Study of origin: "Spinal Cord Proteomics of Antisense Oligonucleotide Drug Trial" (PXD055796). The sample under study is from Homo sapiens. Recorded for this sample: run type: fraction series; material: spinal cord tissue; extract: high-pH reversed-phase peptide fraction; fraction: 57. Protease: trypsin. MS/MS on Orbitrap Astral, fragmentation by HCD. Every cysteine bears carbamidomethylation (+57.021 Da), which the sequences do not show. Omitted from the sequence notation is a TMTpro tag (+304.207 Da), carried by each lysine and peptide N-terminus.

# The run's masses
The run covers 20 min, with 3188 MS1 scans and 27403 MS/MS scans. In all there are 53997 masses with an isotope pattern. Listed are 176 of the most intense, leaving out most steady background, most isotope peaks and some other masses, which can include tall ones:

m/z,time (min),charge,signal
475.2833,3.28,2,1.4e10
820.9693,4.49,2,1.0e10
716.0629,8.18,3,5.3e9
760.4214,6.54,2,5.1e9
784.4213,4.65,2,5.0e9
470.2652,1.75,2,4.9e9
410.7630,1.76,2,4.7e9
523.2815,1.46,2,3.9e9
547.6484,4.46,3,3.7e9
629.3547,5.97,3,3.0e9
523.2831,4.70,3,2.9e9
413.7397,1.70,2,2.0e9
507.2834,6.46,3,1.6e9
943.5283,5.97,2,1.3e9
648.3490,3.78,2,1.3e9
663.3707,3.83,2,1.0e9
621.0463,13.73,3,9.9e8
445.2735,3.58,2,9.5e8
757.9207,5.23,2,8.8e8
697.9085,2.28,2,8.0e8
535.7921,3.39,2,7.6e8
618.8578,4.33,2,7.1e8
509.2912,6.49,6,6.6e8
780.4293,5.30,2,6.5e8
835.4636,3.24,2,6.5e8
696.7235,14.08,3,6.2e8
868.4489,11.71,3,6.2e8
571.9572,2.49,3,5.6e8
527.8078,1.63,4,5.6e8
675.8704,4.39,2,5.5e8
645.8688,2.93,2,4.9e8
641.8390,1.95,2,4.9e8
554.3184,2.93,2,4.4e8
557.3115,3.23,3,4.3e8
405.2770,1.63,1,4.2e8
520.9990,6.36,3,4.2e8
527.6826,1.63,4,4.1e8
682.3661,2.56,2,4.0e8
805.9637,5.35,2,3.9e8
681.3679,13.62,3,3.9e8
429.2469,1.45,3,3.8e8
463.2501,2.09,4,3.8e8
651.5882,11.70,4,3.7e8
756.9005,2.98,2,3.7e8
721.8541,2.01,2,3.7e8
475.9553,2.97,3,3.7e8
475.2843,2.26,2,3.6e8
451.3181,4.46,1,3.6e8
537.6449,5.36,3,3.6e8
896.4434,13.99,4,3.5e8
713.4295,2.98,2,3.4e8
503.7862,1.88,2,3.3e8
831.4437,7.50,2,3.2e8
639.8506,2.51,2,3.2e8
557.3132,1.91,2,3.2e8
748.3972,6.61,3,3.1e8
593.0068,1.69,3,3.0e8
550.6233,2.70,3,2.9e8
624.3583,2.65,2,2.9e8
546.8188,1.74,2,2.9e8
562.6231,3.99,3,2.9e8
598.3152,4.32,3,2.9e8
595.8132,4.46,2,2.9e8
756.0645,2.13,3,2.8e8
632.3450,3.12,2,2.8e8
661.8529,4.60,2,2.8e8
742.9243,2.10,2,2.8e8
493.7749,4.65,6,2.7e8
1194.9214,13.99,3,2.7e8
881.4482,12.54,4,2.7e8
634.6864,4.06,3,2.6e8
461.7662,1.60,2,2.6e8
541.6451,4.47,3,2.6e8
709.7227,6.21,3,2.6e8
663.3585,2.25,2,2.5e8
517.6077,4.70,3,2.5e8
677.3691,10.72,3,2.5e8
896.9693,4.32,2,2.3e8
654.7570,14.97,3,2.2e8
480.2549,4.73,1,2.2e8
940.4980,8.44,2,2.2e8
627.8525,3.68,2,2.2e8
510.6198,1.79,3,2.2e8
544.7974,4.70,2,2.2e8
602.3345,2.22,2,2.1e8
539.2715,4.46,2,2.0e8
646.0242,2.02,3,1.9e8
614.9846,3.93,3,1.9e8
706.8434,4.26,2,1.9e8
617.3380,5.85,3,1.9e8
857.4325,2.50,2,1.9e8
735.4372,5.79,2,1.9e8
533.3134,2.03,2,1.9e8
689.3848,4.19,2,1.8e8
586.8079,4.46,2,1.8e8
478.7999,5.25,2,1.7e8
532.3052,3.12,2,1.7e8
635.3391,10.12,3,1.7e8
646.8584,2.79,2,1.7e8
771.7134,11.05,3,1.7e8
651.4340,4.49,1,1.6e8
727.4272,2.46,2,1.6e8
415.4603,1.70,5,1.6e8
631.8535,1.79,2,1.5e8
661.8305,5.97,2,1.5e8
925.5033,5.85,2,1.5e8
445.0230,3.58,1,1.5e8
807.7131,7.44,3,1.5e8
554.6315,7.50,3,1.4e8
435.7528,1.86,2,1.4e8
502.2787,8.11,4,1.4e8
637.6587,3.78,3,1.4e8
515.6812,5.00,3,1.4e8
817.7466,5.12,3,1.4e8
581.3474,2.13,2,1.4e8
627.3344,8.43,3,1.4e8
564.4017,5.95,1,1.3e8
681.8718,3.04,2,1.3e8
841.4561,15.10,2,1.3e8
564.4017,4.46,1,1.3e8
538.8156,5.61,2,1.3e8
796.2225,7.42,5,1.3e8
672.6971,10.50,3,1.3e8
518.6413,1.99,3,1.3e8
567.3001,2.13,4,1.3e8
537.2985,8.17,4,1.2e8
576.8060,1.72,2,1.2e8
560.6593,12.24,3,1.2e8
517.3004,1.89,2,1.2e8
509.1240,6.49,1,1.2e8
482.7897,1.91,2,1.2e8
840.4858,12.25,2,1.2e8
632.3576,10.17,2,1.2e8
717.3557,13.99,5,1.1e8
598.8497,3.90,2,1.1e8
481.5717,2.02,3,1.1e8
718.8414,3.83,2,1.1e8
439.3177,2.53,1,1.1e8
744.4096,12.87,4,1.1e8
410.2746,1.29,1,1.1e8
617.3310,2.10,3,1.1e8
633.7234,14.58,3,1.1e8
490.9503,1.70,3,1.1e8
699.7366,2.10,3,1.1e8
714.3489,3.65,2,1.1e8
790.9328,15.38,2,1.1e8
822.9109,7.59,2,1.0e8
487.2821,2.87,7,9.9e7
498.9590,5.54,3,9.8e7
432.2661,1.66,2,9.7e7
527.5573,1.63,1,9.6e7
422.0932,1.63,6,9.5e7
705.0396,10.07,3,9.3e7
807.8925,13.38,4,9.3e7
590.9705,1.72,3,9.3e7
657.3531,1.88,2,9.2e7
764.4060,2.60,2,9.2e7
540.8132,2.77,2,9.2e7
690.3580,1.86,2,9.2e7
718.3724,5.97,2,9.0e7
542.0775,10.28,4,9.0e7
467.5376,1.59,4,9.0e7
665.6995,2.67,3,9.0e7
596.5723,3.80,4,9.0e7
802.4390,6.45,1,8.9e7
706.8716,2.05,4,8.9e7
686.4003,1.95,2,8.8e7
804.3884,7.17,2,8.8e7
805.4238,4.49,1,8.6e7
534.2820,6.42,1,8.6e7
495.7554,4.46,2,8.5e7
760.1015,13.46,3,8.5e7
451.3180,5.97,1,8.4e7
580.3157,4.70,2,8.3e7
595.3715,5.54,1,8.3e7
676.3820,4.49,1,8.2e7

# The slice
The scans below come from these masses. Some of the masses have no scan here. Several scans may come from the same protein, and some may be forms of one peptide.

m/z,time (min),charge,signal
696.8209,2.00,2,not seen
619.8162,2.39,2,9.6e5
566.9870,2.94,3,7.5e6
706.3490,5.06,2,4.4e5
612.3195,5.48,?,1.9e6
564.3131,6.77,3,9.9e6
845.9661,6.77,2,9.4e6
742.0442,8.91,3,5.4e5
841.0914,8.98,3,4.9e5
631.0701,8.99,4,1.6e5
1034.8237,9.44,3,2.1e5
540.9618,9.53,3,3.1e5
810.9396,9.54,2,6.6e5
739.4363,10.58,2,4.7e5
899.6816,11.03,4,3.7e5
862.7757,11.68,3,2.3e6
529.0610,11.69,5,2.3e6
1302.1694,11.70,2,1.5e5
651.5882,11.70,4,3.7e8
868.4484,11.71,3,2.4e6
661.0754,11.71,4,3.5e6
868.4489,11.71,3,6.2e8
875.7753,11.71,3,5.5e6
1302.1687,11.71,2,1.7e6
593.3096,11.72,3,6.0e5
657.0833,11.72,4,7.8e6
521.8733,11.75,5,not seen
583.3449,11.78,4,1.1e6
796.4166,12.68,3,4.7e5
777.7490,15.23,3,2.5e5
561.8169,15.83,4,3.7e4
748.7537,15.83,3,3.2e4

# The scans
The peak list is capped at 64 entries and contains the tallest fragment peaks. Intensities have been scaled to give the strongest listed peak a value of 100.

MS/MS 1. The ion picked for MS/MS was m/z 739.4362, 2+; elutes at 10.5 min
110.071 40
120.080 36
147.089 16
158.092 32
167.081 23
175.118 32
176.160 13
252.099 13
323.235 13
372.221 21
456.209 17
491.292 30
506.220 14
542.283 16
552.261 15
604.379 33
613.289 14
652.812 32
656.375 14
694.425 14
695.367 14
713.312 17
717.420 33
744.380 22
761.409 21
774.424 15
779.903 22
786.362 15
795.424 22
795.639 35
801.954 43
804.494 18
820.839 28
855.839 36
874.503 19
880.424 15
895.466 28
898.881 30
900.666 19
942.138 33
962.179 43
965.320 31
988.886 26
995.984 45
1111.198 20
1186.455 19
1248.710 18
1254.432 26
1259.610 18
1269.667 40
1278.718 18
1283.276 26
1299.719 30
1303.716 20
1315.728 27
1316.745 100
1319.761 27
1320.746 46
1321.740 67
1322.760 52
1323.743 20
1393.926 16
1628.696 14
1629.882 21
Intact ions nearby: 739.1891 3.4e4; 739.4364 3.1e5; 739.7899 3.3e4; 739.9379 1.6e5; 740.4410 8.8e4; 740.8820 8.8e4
Possible identities:
1) WLLSPSTTLR | 90%
What each peak is: y1-NH3 (158.092), y1 (175.118), y3-NH3 (372.221), b1 (491.292), b2 (604.379), y6-H2O (656.375), y7-NH3 (744.380), y7 (761.409), b4 (804.494), y8 (874.503)

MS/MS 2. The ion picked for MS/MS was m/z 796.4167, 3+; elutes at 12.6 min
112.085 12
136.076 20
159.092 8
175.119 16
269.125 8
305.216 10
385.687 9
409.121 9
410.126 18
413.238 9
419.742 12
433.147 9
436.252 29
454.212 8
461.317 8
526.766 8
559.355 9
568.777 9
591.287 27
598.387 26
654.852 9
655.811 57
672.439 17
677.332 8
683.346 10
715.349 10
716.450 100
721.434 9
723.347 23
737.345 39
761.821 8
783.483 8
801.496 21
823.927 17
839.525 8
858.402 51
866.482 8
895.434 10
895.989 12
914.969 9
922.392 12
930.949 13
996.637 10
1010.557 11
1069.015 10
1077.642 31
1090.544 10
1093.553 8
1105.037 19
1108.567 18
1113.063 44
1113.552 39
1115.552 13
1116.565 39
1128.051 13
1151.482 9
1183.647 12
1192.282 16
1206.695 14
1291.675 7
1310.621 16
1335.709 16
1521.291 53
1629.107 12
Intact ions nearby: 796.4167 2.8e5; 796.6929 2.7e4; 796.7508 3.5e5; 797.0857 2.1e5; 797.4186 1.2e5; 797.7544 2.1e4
Possible identities:
1) REFEGEEEYLEILGITR | 99%
What each peak is: R-NH3 immonium (112.085), Y immonium (136.076), y1 (175.119), whole tag (305.216), int(EILG) (413.238), b1 (461.317), b6++ (526.766), y5 (559.355), b7++ (591.287), b8++ (655.811), y6 (672.439), b9++ (737.345), y7-H2O (783.483), y7 (801.496), b11++ (858.402), b4 (866.482), y9 (1077.642), y10 (1206.695), b8 (1310.621), y11 (1335.709)

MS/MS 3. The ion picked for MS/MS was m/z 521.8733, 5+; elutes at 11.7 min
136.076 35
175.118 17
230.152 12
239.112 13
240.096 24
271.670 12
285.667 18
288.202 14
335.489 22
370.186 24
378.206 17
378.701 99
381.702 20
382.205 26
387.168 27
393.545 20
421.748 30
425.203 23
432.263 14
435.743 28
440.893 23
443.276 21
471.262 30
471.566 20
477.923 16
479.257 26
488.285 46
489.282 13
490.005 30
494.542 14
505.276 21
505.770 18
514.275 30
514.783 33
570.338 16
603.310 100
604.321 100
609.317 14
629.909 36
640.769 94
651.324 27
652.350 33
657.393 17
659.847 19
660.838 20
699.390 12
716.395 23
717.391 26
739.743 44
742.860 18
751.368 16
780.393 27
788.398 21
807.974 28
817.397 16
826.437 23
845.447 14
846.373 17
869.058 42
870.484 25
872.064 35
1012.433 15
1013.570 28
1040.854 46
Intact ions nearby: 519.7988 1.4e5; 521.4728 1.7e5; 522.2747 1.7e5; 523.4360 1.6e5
Possible identities:
1) HQADIASYQEAIQQLDAELR at M+2 | 90%
What each peak is: Y immonium (136.076), y1 (175.118), b2++ (285.667), y2 (288.202), b4-NH3++ (370.186), b4++ (378.701), y4-NH3 (471.262), y4 (488.285), b7-H2O++ (505.276), b7-NH3++ (505.770), b7++ (514.275), b2 (570.338), y5 (603.310), b9-NH3++ (651.324), b9++ (659.847), y6 (716.395), b11-NH3++ (751.368), y13-NH3++ (780.393), y7-H2O (826.437)

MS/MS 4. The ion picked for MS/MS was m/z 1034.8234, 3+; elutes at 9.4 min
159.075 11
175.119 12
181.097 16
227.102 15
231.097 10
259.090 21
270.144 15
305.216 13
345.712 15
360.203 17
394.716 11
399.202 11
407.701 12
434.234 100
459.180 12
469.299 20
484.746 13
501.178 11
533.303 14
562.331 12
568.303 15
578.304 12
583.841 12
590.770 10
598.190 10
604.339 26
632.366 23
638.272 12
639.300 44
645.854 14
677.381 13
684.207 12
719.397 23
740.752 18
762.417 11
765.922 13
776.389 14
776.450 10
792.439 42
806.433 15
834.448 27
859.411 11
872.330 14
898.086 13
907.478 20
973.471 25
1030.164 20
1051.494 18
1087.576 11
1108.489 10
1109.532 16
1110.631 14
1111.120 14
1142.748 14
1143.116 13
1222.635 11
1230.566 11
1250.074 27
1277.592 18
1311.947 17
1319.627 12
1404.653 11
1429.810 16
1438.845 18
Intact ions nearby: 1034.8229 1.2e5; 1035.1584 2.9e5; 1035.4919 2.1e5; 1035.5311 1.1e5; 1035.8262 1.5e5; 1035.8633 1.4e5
Possible identities:
1) GAGAASSTDSLDTLSNGPEGCM[Oxidation]VAVATSR | 65%
2) GAGAASSTDSLDTLSNGP[Oxidation]EGCMVAVATSR | 25%
The peaks do not settle the modification site.
What each peak is under the best match: y1 (175.119), whole tag (305.216), y4 (434.234), y5 (533.303), y6 (604.339), b5 (632.366), b6 (719.397), b7 (806.433), b8 (907.478), b10 (1109.532), b11 (1222.635), b12-H2O (1319.627)

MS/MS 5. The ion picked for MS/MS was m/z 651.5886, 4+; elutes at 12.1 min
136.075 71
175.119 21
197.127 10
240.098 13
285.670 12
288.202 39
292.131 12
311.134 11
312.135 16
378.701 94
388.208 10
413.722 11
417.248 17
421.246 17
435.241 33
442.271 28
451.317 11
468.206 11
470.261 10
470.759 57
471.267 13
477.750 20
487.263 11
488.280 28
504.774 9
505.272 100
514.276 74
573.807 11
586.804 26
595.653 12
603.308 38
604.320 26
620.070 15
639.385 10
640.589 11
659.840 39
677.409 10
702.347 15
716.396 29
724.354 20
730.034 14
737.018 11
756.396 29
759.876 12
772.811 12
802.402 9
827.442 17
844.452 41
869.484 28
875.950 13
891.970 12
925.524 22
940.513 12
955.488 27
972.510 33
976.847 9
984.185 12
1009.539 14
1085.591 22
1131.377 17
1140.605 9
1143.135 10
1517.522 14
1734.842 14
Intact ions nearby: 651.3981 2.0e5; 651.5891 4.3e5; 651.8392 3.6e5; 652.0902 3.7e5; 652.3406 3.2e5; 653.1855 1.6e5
Possible identities:
1) HQADIASYQEAIQQLDAELR | 99%
What each peak is: Y immonium (136.075), y1 (175.119), b2++ (285.670), y2 (288.202), int(YQ) (292.131), b4++ (378.701), y7-H2O++ (413.722), y3 (417.248), b5++ (435.241), b1 (442.271), b6++ (470.759), y8-H2O++ (477.750), y4 (488.280), b7-H2O++ (505.272), b7++ (514.276), b8-H2O++ (586.804), y5 (603.308), b9++ (659.840), y6 (716.396), b10++ (724.354), b4 (756.396), b11++ (759.876), y7 (844.452), b5 (869.484), b6 (940.513), y8-NH3 (955.488), y8 (972.510), b7-H2O (1009.539), y9 (1085.591), y15 (1734.842)

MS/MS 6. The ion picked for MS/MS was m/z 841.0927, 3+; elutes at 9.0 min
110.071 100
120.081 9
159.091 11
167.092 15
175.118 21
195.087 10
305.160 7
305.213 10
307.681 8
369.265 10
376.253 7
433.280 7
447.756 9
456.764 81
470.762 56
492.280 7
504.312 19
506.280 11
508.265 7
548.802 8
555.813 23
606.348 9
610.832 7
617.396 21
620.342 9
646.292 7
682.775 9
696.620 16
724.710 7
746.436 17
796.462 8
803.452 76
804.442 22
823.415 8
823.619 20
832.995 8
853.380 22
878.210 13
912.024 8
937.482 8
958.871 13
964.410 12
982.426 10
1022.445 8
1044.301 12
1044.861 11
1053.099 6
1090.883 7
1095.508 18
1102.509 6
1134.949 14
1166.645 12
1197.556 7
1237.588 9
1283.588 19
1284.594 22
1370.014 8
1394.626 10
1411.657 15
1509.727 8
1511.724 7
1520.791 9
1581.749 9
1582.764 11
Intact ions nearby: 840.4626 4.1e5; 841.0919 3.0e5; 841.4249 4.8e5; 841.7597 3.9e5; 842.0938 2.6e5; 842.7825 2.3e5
Possible identities:
1) AQLEGHAVQSTLQ[Deamidated]SEEWFR | 99%
What each peak is: H immonium (110.071), F immonium (120.081), W immonium (159.091), int(GH-CO) (167.092), y1 (175.118), int(GH) (195.087), y2-NH3 (305.160), whole tag (305.213), b1 (376.253), b6++ (470.762), b2 (504.312), b7++ (506.280), y3 (508.265), b8++ (555.813), b9-H2O++ (610.832), b3 (617.396), b4 (746.436), b5 (803.452), y6 (853.380), y7-H2O (964.410), y7 (982.426), y8 (1095.508), y10 (1283.588), y10 isotope (1284.594), y11-NH3 (1394.626), y11 (1411.657), y13 (1581.749), y13 isotope (1582.764)

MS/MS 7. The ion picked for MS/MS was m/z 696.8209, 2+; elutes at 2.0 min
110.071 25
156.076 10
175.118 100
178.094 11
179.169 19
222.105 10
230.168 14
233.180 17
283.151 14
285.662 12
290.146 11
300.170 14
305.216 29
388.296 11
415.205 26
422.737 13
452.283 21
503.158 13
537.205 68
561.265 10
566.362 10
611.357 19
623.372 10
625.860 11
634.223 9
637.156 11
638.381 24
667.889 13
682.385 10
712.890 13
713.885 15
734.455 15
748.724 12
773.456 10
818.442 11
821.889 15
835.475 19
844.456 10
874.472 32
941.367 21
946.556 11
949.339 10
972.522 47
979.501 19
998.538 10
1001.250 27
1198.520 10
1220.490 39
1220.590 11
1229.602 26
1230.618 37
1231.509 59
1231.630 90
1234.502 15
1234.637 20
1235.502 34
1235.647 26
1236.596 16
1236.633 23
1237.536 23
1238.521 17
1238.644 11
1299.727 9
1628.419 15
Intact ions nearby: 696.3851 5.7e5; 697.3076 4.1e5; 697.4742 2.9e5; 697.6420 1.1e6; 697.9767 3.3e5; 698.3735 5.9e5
Possible identities:
1) FTTSDSCDR | 55%
2) something unlisted | 45%
What each peak is: y1 (175.118), y2 (290.146), whole tag (305.216), b1 (452.283), y4 (537.205), y5-H2O (634.223), y8 (941.367)

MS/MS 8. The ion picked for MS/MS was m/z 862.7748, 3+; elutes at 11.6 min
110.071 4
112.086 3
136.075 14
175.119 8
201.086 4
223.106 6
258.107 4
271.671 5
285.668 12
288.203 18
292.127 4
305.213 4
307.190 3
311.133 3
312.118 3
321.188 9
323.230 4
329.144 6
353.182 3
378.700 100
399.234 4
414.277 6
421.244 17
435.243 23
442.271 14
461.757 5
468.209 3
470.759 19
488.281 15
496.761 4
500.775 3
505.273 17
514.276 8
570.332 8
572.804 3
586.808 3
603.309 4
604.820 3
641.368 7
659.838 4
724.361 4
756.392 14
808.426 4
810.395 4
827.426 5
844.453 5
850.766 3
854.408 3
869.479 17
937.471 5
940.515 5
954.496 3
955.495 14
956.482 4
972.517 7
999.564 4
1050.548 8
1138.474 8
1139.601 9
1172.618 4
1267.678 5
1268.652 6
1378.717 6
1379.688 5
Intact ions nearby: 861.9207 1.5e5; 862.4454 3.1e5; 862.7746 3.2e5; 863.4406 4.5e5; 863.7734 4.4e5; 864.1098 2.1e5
Possible identities: unassigned

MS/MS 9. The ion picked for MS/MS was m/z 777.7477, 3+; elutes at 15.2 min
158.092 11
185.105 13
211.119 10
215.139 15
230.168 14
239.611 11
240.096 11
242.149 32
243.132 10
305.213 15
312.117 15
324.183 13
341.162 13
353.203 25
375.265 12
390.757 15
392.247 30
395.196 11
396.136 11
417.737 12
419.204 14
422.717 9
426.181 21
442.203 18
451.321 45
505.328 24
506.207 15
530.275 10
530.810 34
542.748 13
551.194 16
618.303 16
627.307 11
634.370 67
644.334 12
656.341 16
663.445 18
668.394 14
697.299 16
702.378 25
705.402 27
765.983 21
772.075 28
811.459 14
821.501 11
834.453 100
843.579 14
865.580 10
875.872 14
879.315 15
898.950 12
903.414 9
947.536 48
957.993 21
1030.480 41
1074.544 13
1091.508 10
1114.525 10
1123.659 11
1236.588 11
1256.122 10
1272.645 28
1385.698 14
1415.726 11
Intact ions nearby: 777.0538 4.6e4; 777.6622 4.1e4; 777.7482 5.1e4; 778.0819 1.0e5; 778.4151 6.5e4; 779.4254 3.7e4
Possible identities:
1) SLEAEILQLQEELAS[Dehydrated]SER | 15%
2) SLEAEILQLQEELASS[Dehydrated]ER | 15%
3) SLEAEILQLQEELASSE[Dehydrated]R | 10%
4) something unlisted | 60%
The peaks do not settle the modification site.
What each peak is under the best match: y1-NH3 (158.092), whole tag (305.213), b1 (392.247), y4-H2O (442.203), b2 (505.328), y6-NH3 (627.307), b3 (634.370), y6 (644.334), b4 (705.402), precursor-NH3+++ (772.075), b5 (834.453), b6 (947.536), y9 (1030.480)

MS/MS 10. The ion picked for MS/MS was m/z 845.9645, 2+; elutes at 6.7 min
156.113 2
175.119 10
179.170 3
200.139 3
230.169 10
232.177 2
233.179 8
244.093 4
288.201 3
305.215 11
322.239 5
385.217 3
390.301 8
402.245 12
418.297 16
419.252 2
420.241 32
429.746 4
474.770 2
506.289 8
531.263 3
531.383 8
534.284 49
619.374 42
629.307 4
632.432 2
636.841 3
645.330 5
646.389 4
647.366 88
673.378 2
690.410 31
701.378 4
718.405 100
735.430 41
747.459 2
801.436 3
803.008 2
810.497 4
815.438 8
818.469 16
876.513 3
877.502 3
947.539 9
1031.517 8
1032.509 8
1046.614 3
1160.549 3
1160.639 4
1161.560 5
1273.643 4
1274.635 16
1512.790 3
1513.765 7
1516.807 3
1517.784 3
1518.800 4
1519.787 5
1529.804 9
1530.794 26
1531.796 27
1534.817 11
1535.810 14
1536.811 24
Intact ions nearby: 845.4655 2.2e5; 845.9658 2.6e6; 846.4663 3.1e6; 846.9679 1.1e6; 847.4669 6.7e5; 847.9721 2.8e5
Possible identities:
1) LLESEAVNENLR | 90%
What each peak is: y1 (175.119), y2 (288.201), whole tag (305.215), y3-NH3 (385.217), a1 (390.301), y3 (402.245), b1 (418.297), b2 (531.383), a3 (632.432), y5 (645.330), b4 (747.459), y7 (815.438), b5 (876.513), b6 (947.539), y9 (1031.517), b7 (1046.614), y10 (1160.549), b8 (1160.639), y11 (1273.643), b11 (1516.807)

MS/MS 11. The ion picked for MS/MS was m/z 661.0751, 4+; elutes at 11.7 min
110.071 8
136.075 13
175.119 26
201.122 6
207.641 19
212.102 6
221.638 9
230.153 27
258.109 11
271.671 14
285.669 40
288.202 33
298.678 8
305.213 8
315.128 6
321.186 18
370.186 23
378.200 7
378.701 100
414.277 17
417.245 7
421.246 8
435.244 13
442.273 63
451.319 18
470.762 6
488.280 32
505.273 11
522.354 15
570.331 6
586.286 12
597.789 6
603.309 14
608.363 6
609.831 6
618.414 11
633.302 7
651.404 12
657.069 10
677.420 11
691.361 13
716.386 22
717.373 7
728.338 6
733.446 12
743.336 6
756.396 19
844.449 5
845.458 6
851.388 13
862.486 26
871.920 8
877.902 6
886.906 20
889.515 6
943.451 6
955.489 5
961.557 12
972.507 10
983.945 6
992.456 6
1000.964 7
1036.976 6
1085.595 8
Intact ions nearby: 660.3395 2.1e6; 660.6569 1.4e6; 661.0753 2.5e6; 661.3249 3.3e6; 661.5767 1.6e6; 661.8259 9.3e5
Against scan 5, this peptide measures about 37.95 Da heavier. Recurring here: that scan's y2, y3, y4, y5, y6, y7, y8 and y9. Shifted by that mass, divided by the ion's charge: that scan's b10++ to 743.336.
Possible identities:
1) HQADIASYQEAIQQLDAELR plus a calcium ion in place of two protons (+37.947 Da), site not determined | 90%
What each peak is: H immonium (110.071), Y immonium (136.075), y1 (175.119), b1++ (221.638), b2++ (285.669), y2 (288.202), whole tag (305.213), int(QAD) (315.128), b3++ (321.186), b4-NH3++ (370.186), b4++ (378.701), a1 (414.277), y3 (417.245), b5++ (435.244), b1 (442.273), b6++ (470.762), y4 (488.280), b7-H2O++ (505.273), b2 (570.331), y5-NH3 (586.286), y5 (603.309), y6 (716.386), b10++ (743.336), b4 (756.396), y7 (844.449), y7 isotope (845.458), y14++ (851.388), y15-H2O++ (877.902), y15++ (886.906), y16++ (943.451), y8-NH3 (955.489), y8 (972.507), y17-NH3++ (992.456), y17++ (1000.964), y9 (1085.595)

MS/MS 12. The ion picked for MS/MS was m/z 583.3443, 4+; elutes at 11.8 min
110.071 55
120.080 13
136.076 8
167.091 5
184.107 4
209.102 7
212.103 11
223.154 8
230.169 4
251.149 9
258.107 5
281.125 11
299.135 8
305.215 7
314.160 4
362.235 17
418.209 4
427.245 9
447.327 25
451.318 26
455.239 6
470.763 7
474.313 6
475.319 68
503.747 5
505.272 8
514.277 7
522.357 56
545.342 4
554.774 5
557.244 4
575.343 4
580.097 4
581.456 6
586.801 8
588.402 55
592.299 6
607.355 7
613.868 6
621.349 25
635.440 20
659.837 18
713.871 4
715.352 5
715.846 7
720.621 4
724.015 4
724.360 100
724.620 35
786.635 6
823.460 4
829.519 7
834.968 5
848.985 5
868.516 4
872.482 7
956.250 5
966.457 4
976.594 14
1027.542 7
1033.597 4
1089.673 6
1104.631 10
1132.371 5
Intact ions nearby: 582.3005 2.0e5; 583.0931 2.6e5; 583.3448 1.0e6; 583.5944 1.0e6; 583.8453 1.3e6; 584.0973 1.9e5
Possible identities:
1) GIIPNSFAHIFGHIAK | 99%
What each peak is: H immonium (110.071), F immonium (120.080), int(PN-CO) (184.107), int(AH) (209.102), int(PN) (212.103), int(HI-CO) (223.154), int(HI) (251.149), int(PNS-H2O) (281.125), int(PNS) (299.135), whole tag (305.215), b1 (362.235), a2 (447.327), y1 (451.318), int(HIFG) (455.239), b2 (475.319), y2 (522.357), y7++ (545.342), b3 (588.402), y8++ (613.868), b9++ (621.349), y3 (635.440), y12++ (823.460), y5 (829.519), b6-H2O (868.516), y6 (976.594), b7 (1033.597), y7 (1089.673), b8 (1104.631)

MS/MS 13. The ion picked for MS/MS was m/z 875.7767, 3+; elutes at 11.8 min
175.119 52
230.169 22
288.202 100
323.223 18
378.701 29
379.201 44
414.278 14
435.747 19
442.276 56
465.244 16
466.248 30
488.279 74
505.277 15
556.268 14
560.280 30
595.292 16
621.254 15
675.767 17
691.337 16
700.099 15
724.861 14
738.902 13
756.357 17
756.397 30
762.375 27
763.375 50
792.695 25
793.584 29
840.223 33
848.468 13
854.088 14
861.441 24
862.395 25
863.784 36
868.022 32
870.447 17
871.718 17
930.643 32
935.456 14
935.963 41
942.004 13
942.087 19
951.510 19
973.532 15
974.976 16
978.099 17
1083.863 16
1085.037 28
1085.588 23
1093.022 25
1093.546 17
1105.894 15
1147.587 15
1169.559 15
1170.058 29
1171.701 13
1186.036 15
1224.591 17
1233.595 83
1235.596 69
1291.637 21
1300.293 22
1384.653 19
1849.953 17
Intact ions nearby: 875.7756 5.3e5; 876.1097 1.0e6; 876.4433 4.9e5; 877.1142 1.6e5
Possible identities:
1) HQADIASYQEAIQQLDAELR with a sodium ion in place of a proton (+21.982 Da); the site is not settled | 35%
2) something unlisted | 65%
What each peak is: y1 (175.119), y2 (288.202), b4++ (378.701), a1 (414.278), b1 (442.276), y4 (488.279), b7-H2O++ (505.277), b4 (756.397), y16++ (935.456), y9 (1085.588), b18++ (1169.559), b18++ isotope (1170.058)

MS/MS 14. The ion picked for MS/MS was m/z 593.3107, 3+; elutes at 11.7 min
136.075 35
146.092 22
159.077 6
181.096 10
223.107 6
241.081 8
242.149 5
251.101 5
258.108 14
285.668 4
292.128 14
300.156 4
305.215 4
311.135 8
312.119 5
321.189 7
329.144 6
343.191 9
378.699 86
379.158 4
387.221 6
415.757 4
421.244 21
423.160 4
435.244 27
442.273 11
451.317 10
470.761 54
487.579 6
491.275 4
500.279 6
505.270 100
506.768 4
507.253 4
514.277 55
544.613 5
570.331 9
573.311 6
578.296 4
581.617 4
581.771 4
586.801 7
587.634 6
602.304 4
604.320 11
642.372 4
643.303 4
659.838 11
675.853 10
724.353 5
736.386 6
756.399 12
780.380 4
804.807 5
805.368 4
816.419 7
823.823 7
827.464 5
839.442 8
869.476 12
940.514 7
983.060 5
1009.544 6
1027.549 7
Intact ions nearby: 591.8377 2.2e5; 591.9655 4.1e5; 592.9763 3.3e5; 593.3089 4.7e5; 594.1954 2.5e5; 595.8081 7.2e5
Relative to scan 5, the neutral mass is about 825.42 Da lighter. Recurring here: scan 5's b4++, b5, b5++, b6, b6++, b7++, b9++ and b10++.
Possible identities:
1) HQADIASYQEAIQ | 90%
What each peak is: Y immonium (136.075), int(AS) (159.077), int(SY-CO) (223.107), y2-H2O (242.149), int(SY) (251.101), int(QE) (258.108), b2++ (285.668), int(YQ) (292.128), int(ADI) (300.156), whole tag (305.215), int(QEA-H2O) (311.135), b3++ (321.189), int(QEA) (329.144), b4++ (378.699), int(SYQ) (379.158), b5++ (435.244), b1 (442.273), b6++ (470.761), b7-H2O++ (505.270), b7++ (514.277), b2 (570.331), b8-H2O++ (586.801), precursor-NH3+++ (587.634), b9++ (659.838), b10++ (724.353), b4 (756.399), b12++ (816.419), b5 (869.476), b6 (940.514), b7-H2O (1009.544), b7 (1027.549)

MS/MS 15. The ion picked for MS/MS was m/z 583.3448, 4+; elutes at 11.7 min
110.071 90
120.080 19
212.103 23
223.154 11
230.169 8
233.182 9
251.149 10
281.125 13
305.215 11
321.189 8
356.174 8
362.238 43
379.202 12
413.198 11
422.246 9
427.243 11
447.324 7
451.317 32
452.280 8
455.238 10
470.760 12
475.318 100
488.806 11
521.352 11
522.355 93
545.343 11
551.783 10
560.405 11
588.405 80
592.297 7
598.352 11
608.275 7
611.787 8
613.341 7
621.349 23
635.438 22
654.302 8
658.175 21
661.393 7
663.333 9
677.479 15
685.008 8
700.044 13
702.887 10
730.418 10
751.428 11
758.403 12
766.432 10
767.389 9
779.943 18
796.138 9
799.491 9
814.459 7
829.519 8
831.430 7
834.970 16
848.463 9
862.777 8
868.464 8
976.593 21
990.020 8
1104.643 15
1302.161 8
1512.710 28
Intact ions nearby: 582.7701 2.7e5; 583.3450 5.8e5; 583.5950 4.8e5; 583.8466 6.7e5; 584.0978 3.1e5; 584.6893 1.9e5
The same precursor as scan 12 and at about the same time. Recurring here: scan 12's b8, b9++, y1, y2, y3, y5, y6 and y7++.
Possible identities:
1) GIIPNSFAHIFGHIAK | 99%
What each peak is: H immonium (110.071), F immonium (120.080), int(PN) (212.103), int(HI-CO) (223.154), int(HI) (251.149), whole tag (305.215), b1 (362.238), a2 (447.324), y1 (451.317), int(HIFG) (455.238), b2 (475.318), y6++ (488.806), y2 (522.355), y7++ (545.343), a3 (560.405), b3 (588.405), b9++ (621.349), y3 (635.438), b11++ (751.428), y11++ (766.432), b12++ (779.943), b5 (799.491), y12-H2O++ (814.459), y5 (829.519), b13++ (848.463), y6 (976.593), b8 (1104.643)

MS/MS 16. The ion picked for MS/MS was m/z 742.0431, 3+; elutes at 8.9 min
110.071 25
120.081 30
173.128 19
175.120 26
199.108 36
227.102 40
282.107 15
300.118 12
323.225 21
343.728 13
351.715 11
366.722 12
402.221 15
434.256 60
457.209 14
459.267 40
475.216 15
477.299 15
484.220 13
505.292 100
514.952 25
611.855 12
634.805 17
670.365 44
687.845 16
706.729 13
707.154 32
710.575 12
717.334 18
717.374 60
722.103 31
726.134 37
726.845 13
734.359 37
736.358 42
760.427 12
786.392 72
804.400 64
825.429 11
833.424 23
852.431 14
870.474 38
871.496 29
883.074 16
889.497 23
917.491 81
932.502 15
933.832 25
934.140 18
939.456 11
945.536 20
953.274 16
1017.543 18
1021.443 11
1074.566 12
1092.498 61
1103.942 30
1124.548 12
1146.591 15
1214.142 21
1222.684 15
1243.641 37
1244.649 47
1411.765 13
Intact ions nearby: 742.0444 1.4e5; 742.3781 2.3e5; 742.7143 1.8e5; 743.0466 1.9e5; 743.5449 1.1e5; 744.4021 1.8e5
Possible identities:
1) EAPDSLPEFTVQM[Oxidation]GNLR | 99%
What each peak is: F immonium (120.081), y1 (175.120), int(PDS-H2O) (282.107), int(PDS) (300.118), b1 (434.256), y4 (459.267), int(PEFT) (475.216), a2 (477.299), b2 (505.292), y6-CH4SO (670.365), y6-NH3 (717.334), b4 (717.374), y6 (734.359), precursor-NH3+++ (736.358), b5-H2O (786.392), b5 (804.400), y7 (833.424), y8-CH4SO (870.474), a6 (889.497), b6 (917.491), y9-CH4SO (1017.543), y10-CH4SO (1146.591), y11-CH4SO (1243.641), y11-CH4SO isotope (1244.649)

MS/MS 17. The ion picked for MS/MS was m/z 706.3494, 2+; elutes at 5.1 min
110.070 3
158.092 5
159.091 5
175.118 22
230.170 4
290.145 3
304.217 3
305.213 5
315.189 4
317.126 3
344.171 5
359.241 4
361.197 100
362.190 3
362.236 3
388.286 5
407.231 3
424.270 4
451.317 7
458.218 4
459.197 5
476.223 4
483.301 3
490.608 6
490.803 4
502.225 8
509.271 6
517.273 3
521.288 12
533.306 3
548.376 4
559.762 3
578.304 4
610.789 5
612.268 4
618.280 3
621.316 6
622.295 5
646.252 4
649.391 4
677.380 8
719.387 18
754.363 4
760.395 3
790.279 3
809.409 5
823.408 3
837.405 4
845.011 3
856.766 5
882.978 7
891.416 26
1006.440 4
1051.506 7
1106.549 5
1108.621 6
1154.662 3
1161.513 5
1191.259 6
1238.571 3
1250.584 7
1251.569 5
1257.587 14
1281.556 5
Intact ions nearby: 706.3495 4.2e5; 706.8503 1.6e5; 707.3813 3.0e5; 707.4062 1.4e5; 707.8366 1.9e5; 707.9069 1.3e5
Possible identities:
1) TN[Deamidated]GVCVDWR | 99%
What each peak is: y1-NH3 (158.092), W immonium (159.091), y1 (175.118), whole tag (305.213), int(GVC) (317.126), y2-NH3 (344.171), y2 (361.197), y3-H2O (458.218), y3-NH3 (459.197), y3 (476.223), b2 (521.288), b3 (578.304), b4 (677.380), a5 (809.409), b5 (837.405), y7 (891.416), y8 (1006.440), b7 (1051.506)

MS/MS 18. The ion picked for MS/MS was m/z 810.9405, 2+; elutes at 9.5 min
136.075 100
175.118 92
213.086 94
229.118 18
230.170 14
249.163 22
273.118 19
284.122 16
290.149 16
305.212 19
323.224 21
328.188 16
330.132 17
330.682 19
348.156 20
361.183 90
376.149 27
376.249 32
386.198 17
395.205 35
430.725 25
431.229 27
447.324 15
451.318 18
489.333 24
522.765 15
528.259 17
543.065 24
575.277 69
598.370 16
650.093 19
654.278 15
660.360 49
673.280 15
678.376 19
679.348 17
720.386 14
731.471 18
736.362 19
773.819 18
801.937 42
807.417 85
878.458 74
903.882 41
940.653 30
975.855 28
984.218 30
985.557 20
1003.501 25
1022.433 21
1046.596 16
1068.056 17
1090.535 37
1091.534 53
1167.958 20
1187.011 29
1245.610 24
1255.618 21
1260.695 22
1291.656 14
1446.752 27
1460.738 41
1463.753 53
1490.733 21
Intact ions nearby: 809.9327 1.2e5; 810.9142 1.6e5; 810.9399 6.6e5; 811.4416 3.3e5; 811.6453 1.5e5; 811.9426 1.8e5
Possible identities:
1) AIEISLDVDADR | 99%
What each peak is: y1 (175.118), y2-NH3 (273.118), y2 (290.149), whole tag (305.212), y3 (361.183), b1 (376.249), b2 (489.333), y5 (575.277), y6-NH3 (673.280), b4 (731.471), precursor-H2O++ (801.937), y9 (1003.501), b7 (1046.596), y11 (1245.610), b9 (1260.695), b11 (1446.752)

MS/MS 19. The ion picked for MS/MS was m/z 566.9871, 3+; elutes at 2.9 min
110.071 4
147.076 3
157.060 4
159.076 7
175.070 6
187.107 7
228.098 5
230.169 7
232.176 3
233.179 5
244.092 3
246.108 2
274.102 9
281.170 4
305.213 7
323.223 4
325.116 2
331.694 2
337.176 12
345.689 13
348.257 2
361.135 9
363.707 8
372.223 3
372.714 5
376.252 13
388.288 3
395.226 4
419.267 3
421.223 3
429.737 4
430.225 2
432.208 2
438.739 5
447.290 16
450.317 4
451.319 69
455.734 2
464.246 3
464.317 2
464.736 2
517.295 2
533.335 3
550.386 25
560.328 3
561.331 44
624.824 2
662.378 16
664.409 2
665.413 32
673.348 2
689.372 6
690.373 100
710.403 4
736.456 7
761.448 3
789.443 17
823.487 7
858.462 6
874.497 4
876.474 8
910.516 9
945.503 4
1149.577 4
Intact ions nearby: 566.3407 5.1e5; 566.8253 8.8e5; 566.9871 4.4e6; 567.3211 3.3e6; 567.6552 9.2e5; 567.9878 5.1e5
Possible identities:
1) AANEVSSADVK | 99%
What each peak is: int(SS-CO) (147.076), int(SS-H2O) (157.060), int(SA) (159.076), int(SS) (175.070), int(VS) (187.107), int(SSA-H2O) (228.098), int(NE) (244.092), int(SSA) (246.108), int(SAD) (274.102), whole tag (305.213), a1 (348.257), int(SSAD) (361.135), b1 (376.252), b2 (447.290), y1 (451.319), a3 (533.335), y2 (550.386), b3 (561.331), a4 (662.378), y3 (665.413), b4-NH3 (673.348), b4 (690.373), y4 (736.456), a5 (761.448), b5 (789.443), y5 (823.487), b6-H2O (858.462), b6 (876.474), y6 (910.516), b7-H2O (945.503), b9 (1149.577)

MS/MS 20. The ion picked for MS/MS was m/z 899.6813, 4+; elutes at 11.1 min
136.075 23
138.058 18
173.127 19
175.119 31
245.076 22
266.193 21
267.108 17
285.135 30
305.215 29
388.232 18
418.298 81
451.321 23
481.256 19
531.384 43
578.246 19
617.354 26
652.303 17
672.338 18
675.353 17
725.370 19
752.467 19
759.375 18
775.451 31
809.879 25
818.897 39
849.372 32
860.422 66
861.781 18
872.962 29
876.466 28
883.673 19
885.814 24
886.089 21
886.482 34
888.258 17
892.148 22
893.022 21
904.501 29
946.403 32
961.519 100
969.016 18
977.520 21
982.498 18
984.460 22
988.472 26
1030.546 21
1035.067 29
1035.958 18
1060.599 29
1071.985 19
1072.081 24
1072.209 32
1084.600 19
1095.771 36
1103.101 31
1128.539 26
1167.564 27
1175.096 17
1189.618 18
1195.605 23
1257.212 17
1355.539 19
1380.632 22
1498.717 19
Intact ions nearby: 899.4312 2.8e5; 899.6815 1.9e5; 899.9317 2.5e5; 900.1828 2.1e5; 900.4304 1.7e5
Possible identities:
1) IIDEEGVESINDMFHENAM[Oxidation]LQTENNNLR | 60%
2) IIDEEGVESINDM[Oxidation]FHENAMLQTENNNLR | 30%
The peaks do not settle the modification site.
What each peak is under the best match: y1 (175.119), whole tag (305.215), b1 (418.298), b2 (531.384), y6 (759.375), b4 (775.451), y7 (860.422), b5-H2O (886.482), b5 (904.501), b6 (961.519), y8 (988.472), b7 (1060.599), b8 (1189.618), y13-CH4SO (1498.717)

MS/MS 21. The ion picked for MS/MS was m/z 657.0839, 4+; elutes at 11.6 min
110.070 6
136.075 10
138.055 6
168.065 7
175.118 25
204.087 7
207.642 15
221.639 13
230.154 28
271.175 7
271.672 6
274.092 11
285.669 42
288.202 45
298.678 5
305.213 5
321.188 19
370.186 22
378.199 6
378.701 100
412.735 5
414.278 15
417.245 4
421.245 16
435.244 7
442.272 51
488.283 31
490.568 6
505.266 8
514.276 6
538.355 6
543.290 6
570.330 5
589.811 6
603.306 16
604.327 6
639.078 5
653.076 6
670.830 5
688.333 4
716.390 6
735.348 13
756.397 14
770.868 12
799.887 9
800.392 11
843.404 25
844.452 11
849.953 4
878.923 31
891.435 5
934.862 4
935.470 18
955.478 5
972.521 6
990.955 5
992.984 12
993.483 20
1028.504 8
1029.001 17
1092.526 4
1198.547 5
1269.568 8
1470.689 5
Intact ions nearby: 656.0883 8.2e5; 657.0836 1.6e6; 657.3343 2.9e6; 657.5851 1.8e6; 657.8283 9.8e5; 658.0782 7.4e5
Compared with scan 5, the neutral mass is about 21.98 Da heavier. Shared peaks include that scan's y1, y2, y3, y4, y5, y6, y7 and y8. Shifted by that mass, divided by the ion's charge: that scan's b10++ to 735.348, b11++ to 770.868.
Possible identities:
1) HQADIASYQEAIQQLDAELR, carrying a sodium ion in place of a proton (+21.982 Da) at an undetermined site | 90%
What each peak is: H immonium (110.070), Y immonium (136.075), y1 (175.118), b1++ (221.639), y2-NH3 (271.175), b2++ (285.669), y2 (288.202), whole tag (305.213), b3++ (321.188), b4-NH3++ (370.186), b4++ (378.701), a1 (414.278), y3 (417.245), b5++ (435.244), b1 (442.272), y4 (488.283), b7-H2O++ (505.266), b7++ (514.276), b2 (570.330), y5 (603.306), y6 (716.390), b10++ (735.348), b4 (756.397), b11++ (770.868), y13++ (799.887), y13++ isotope (800.392), y14++ (843.404), y7 (844.452), y15++ (878.923), b13++ (891.435), y16++ (935.470), b14++ (955.478), y8 (972.521), y17++ (992.984), y17++ isotope (993.483), y18++ (1028.504), y18++ isotope (1029.001), y19++ (1092.526)

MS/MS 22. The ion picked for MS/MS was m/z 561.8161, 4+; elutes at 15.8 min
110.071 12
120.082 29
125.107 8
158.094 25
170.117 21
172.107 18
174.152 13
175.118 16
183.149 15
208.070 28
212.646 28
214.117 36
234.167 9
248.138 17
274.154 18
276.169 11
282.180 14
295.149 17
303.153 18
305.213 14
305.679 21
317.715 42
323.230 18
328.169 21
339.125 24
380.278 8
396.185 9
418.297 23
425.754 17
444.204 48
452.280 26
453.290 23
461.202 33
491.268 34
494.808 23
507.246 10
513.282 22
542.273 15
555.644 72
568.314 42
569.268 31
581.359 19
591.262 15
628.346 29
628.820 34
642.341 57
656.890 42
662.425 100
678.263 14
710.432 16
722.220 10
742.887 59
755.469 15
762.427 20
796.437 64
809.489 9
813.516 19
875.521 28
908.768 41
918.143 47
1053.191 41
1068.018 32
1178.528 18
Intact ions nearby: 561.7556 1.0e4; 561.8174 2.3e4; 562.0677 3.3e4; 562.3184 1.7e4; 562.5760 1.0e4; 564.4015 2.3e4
Possible identities:
1) FPLVNLTDMLSVAVQHR | 90%
What each peak is: H immonium (110.071), F immonium (120.082), y1-NH3 (158.094), y1 (175.118), y2-NH3 (295.149), whole tag (305.213), int(NLTD) (444.204), b1 (452.280), int(LTDM) (461.202), y11++ (628.820), y7 (796.437), b5 (875.521)

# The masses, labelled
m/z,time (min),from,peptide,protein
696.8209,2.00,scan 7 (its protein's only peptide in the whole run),FTTSDSCDR (uncertain),"TLE5, if the peptide is right (rests on one peptide)"
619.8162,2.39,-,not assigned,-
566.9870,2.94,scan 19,AANEVSSADVK,LSAMP
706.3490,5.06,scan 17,TN[Deamidated]GVCVDWR,VWF
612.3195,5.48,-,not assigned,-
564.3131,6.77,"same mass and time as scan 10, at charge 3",LLESEAVNENLR,KIF21A
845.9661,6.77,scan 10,LLESEAVNENLR,KIF21A
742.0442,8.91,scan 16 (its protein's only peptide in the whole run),EAPDSLPEFTVQM[Oxidation]GNLR,PLXNB1 (rests on one peptide)
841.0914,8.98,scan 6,AQLEGHAVQSTLQ[Deamidated]SEEWFR,NEFH
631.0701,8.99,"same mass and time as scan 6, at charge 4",AQLEGHAVQSTLQ[Deamidated]SEEWFR,NEFH
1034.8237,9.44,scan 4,GAGAASSTDSLDTLSNGPEGCM[Oxidation]VAVATSR (site uncertain),NEFH
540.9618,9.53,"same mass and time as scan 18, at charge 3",AIEISLDVDADR,PADI2
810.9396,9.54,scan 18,AIEISLDVDADR,PADI2
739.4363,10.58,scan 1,WLLSPSTTLR,PADI2
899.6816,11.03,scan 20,IIDEEGVESINDMFHENAM[Oxidation]LQTENNNLR (site uncertain),KIF21A
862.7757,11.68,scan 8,not assigned,-
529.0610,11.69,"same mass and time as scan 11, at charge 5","HQADIASYQEAIQQLDAELR and a calcium ion in place of two protons (+37.947 Da), position not fixed by the fragments",NEFH
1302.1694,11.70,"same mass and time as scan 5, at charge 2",HQADIASYQEAIQQLDAELR,NEFH
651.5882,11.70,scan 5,HQADIASYQEAIQQLDAELR,NEFH
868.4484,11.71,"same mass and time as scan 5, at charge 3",HQADIASYQEAIQQLDAELR,NEFH
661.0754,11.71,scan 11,"HQADIASYQEAIQQLDAELR plus a calcium ion in place of two protons (+37.947 Da), site not determined",NEFH
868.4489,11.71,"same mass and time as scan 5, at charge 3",HQADIASYQEAIQQLDAELR,NEFH
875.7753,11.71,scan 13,HQADIASYQEAIQQLDAELR with a sodium ion in place of a proton (+21.982 Da) (unlocalised) (only a guess),"NEFH, if the peptide is right"
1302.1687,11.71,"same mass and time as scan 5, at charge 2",HQADIASYQEAIQQLDAELR,NEFH
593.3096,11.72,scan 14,HQADIASYQEAIQ,NEFH
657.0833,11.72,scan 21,"HQADIASYQEAIQQLDAELR, carrying a sodium ion in place of a proton (+21.982 Da) at an undetermined site",NEFH
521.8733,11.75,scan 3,HQADIASYQEAIQQLDAELR at M+2,NEFH
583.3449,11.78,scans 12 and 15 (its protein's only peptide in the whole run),GIIPNSFAHIFGHIAK,KIF3A (rests on one peptide)
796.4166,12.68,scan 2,REFEGEEEYLEILGITR,LSAMP
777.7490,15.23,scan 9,SLEAEILQLQEELAS[Dehydrated]SER (only a guess),"MYH10, if the peptide is right"
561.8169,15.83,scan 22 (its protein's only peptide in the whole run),FPLVNLTDMLSVAVQHR,FOCAD (rests on one peptide)
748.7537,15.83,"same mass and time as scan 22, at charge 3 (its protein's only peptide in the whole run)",FPLVNLTDMLSVAVQHR,FOCAD (rests on one peptide)

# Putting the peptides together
- Scans 1 and 18: 2 peptides of Protein-arginine deiminase type-2 (PADI2, Q9Y2J8). These scans cover residues 69-78 and 115-126 of its 665 residues.
- Scans 2 and 19: 2 peptides of Limbic system-associated membrane protein (LSAMP, Q13449). These scans cover residues 173-189 and 199-209 of its 338 residues.
- Scans 3, 4, 5, 6, 11, 14 and 21: 4 peptides of Neurofilament heavy polypeptide (NEFH, P12036). These scans cover residues 67-95, 276-294 and 353-372 of its 1020 residues. Scan 13 may belong here too.
- Scans 10 and 20: 2 peptides of Kinesin-like protein KIF21A (KIF21A, Q7Z4S6). These scans cover residues 409-436 and 493-504 of its 1674 residues.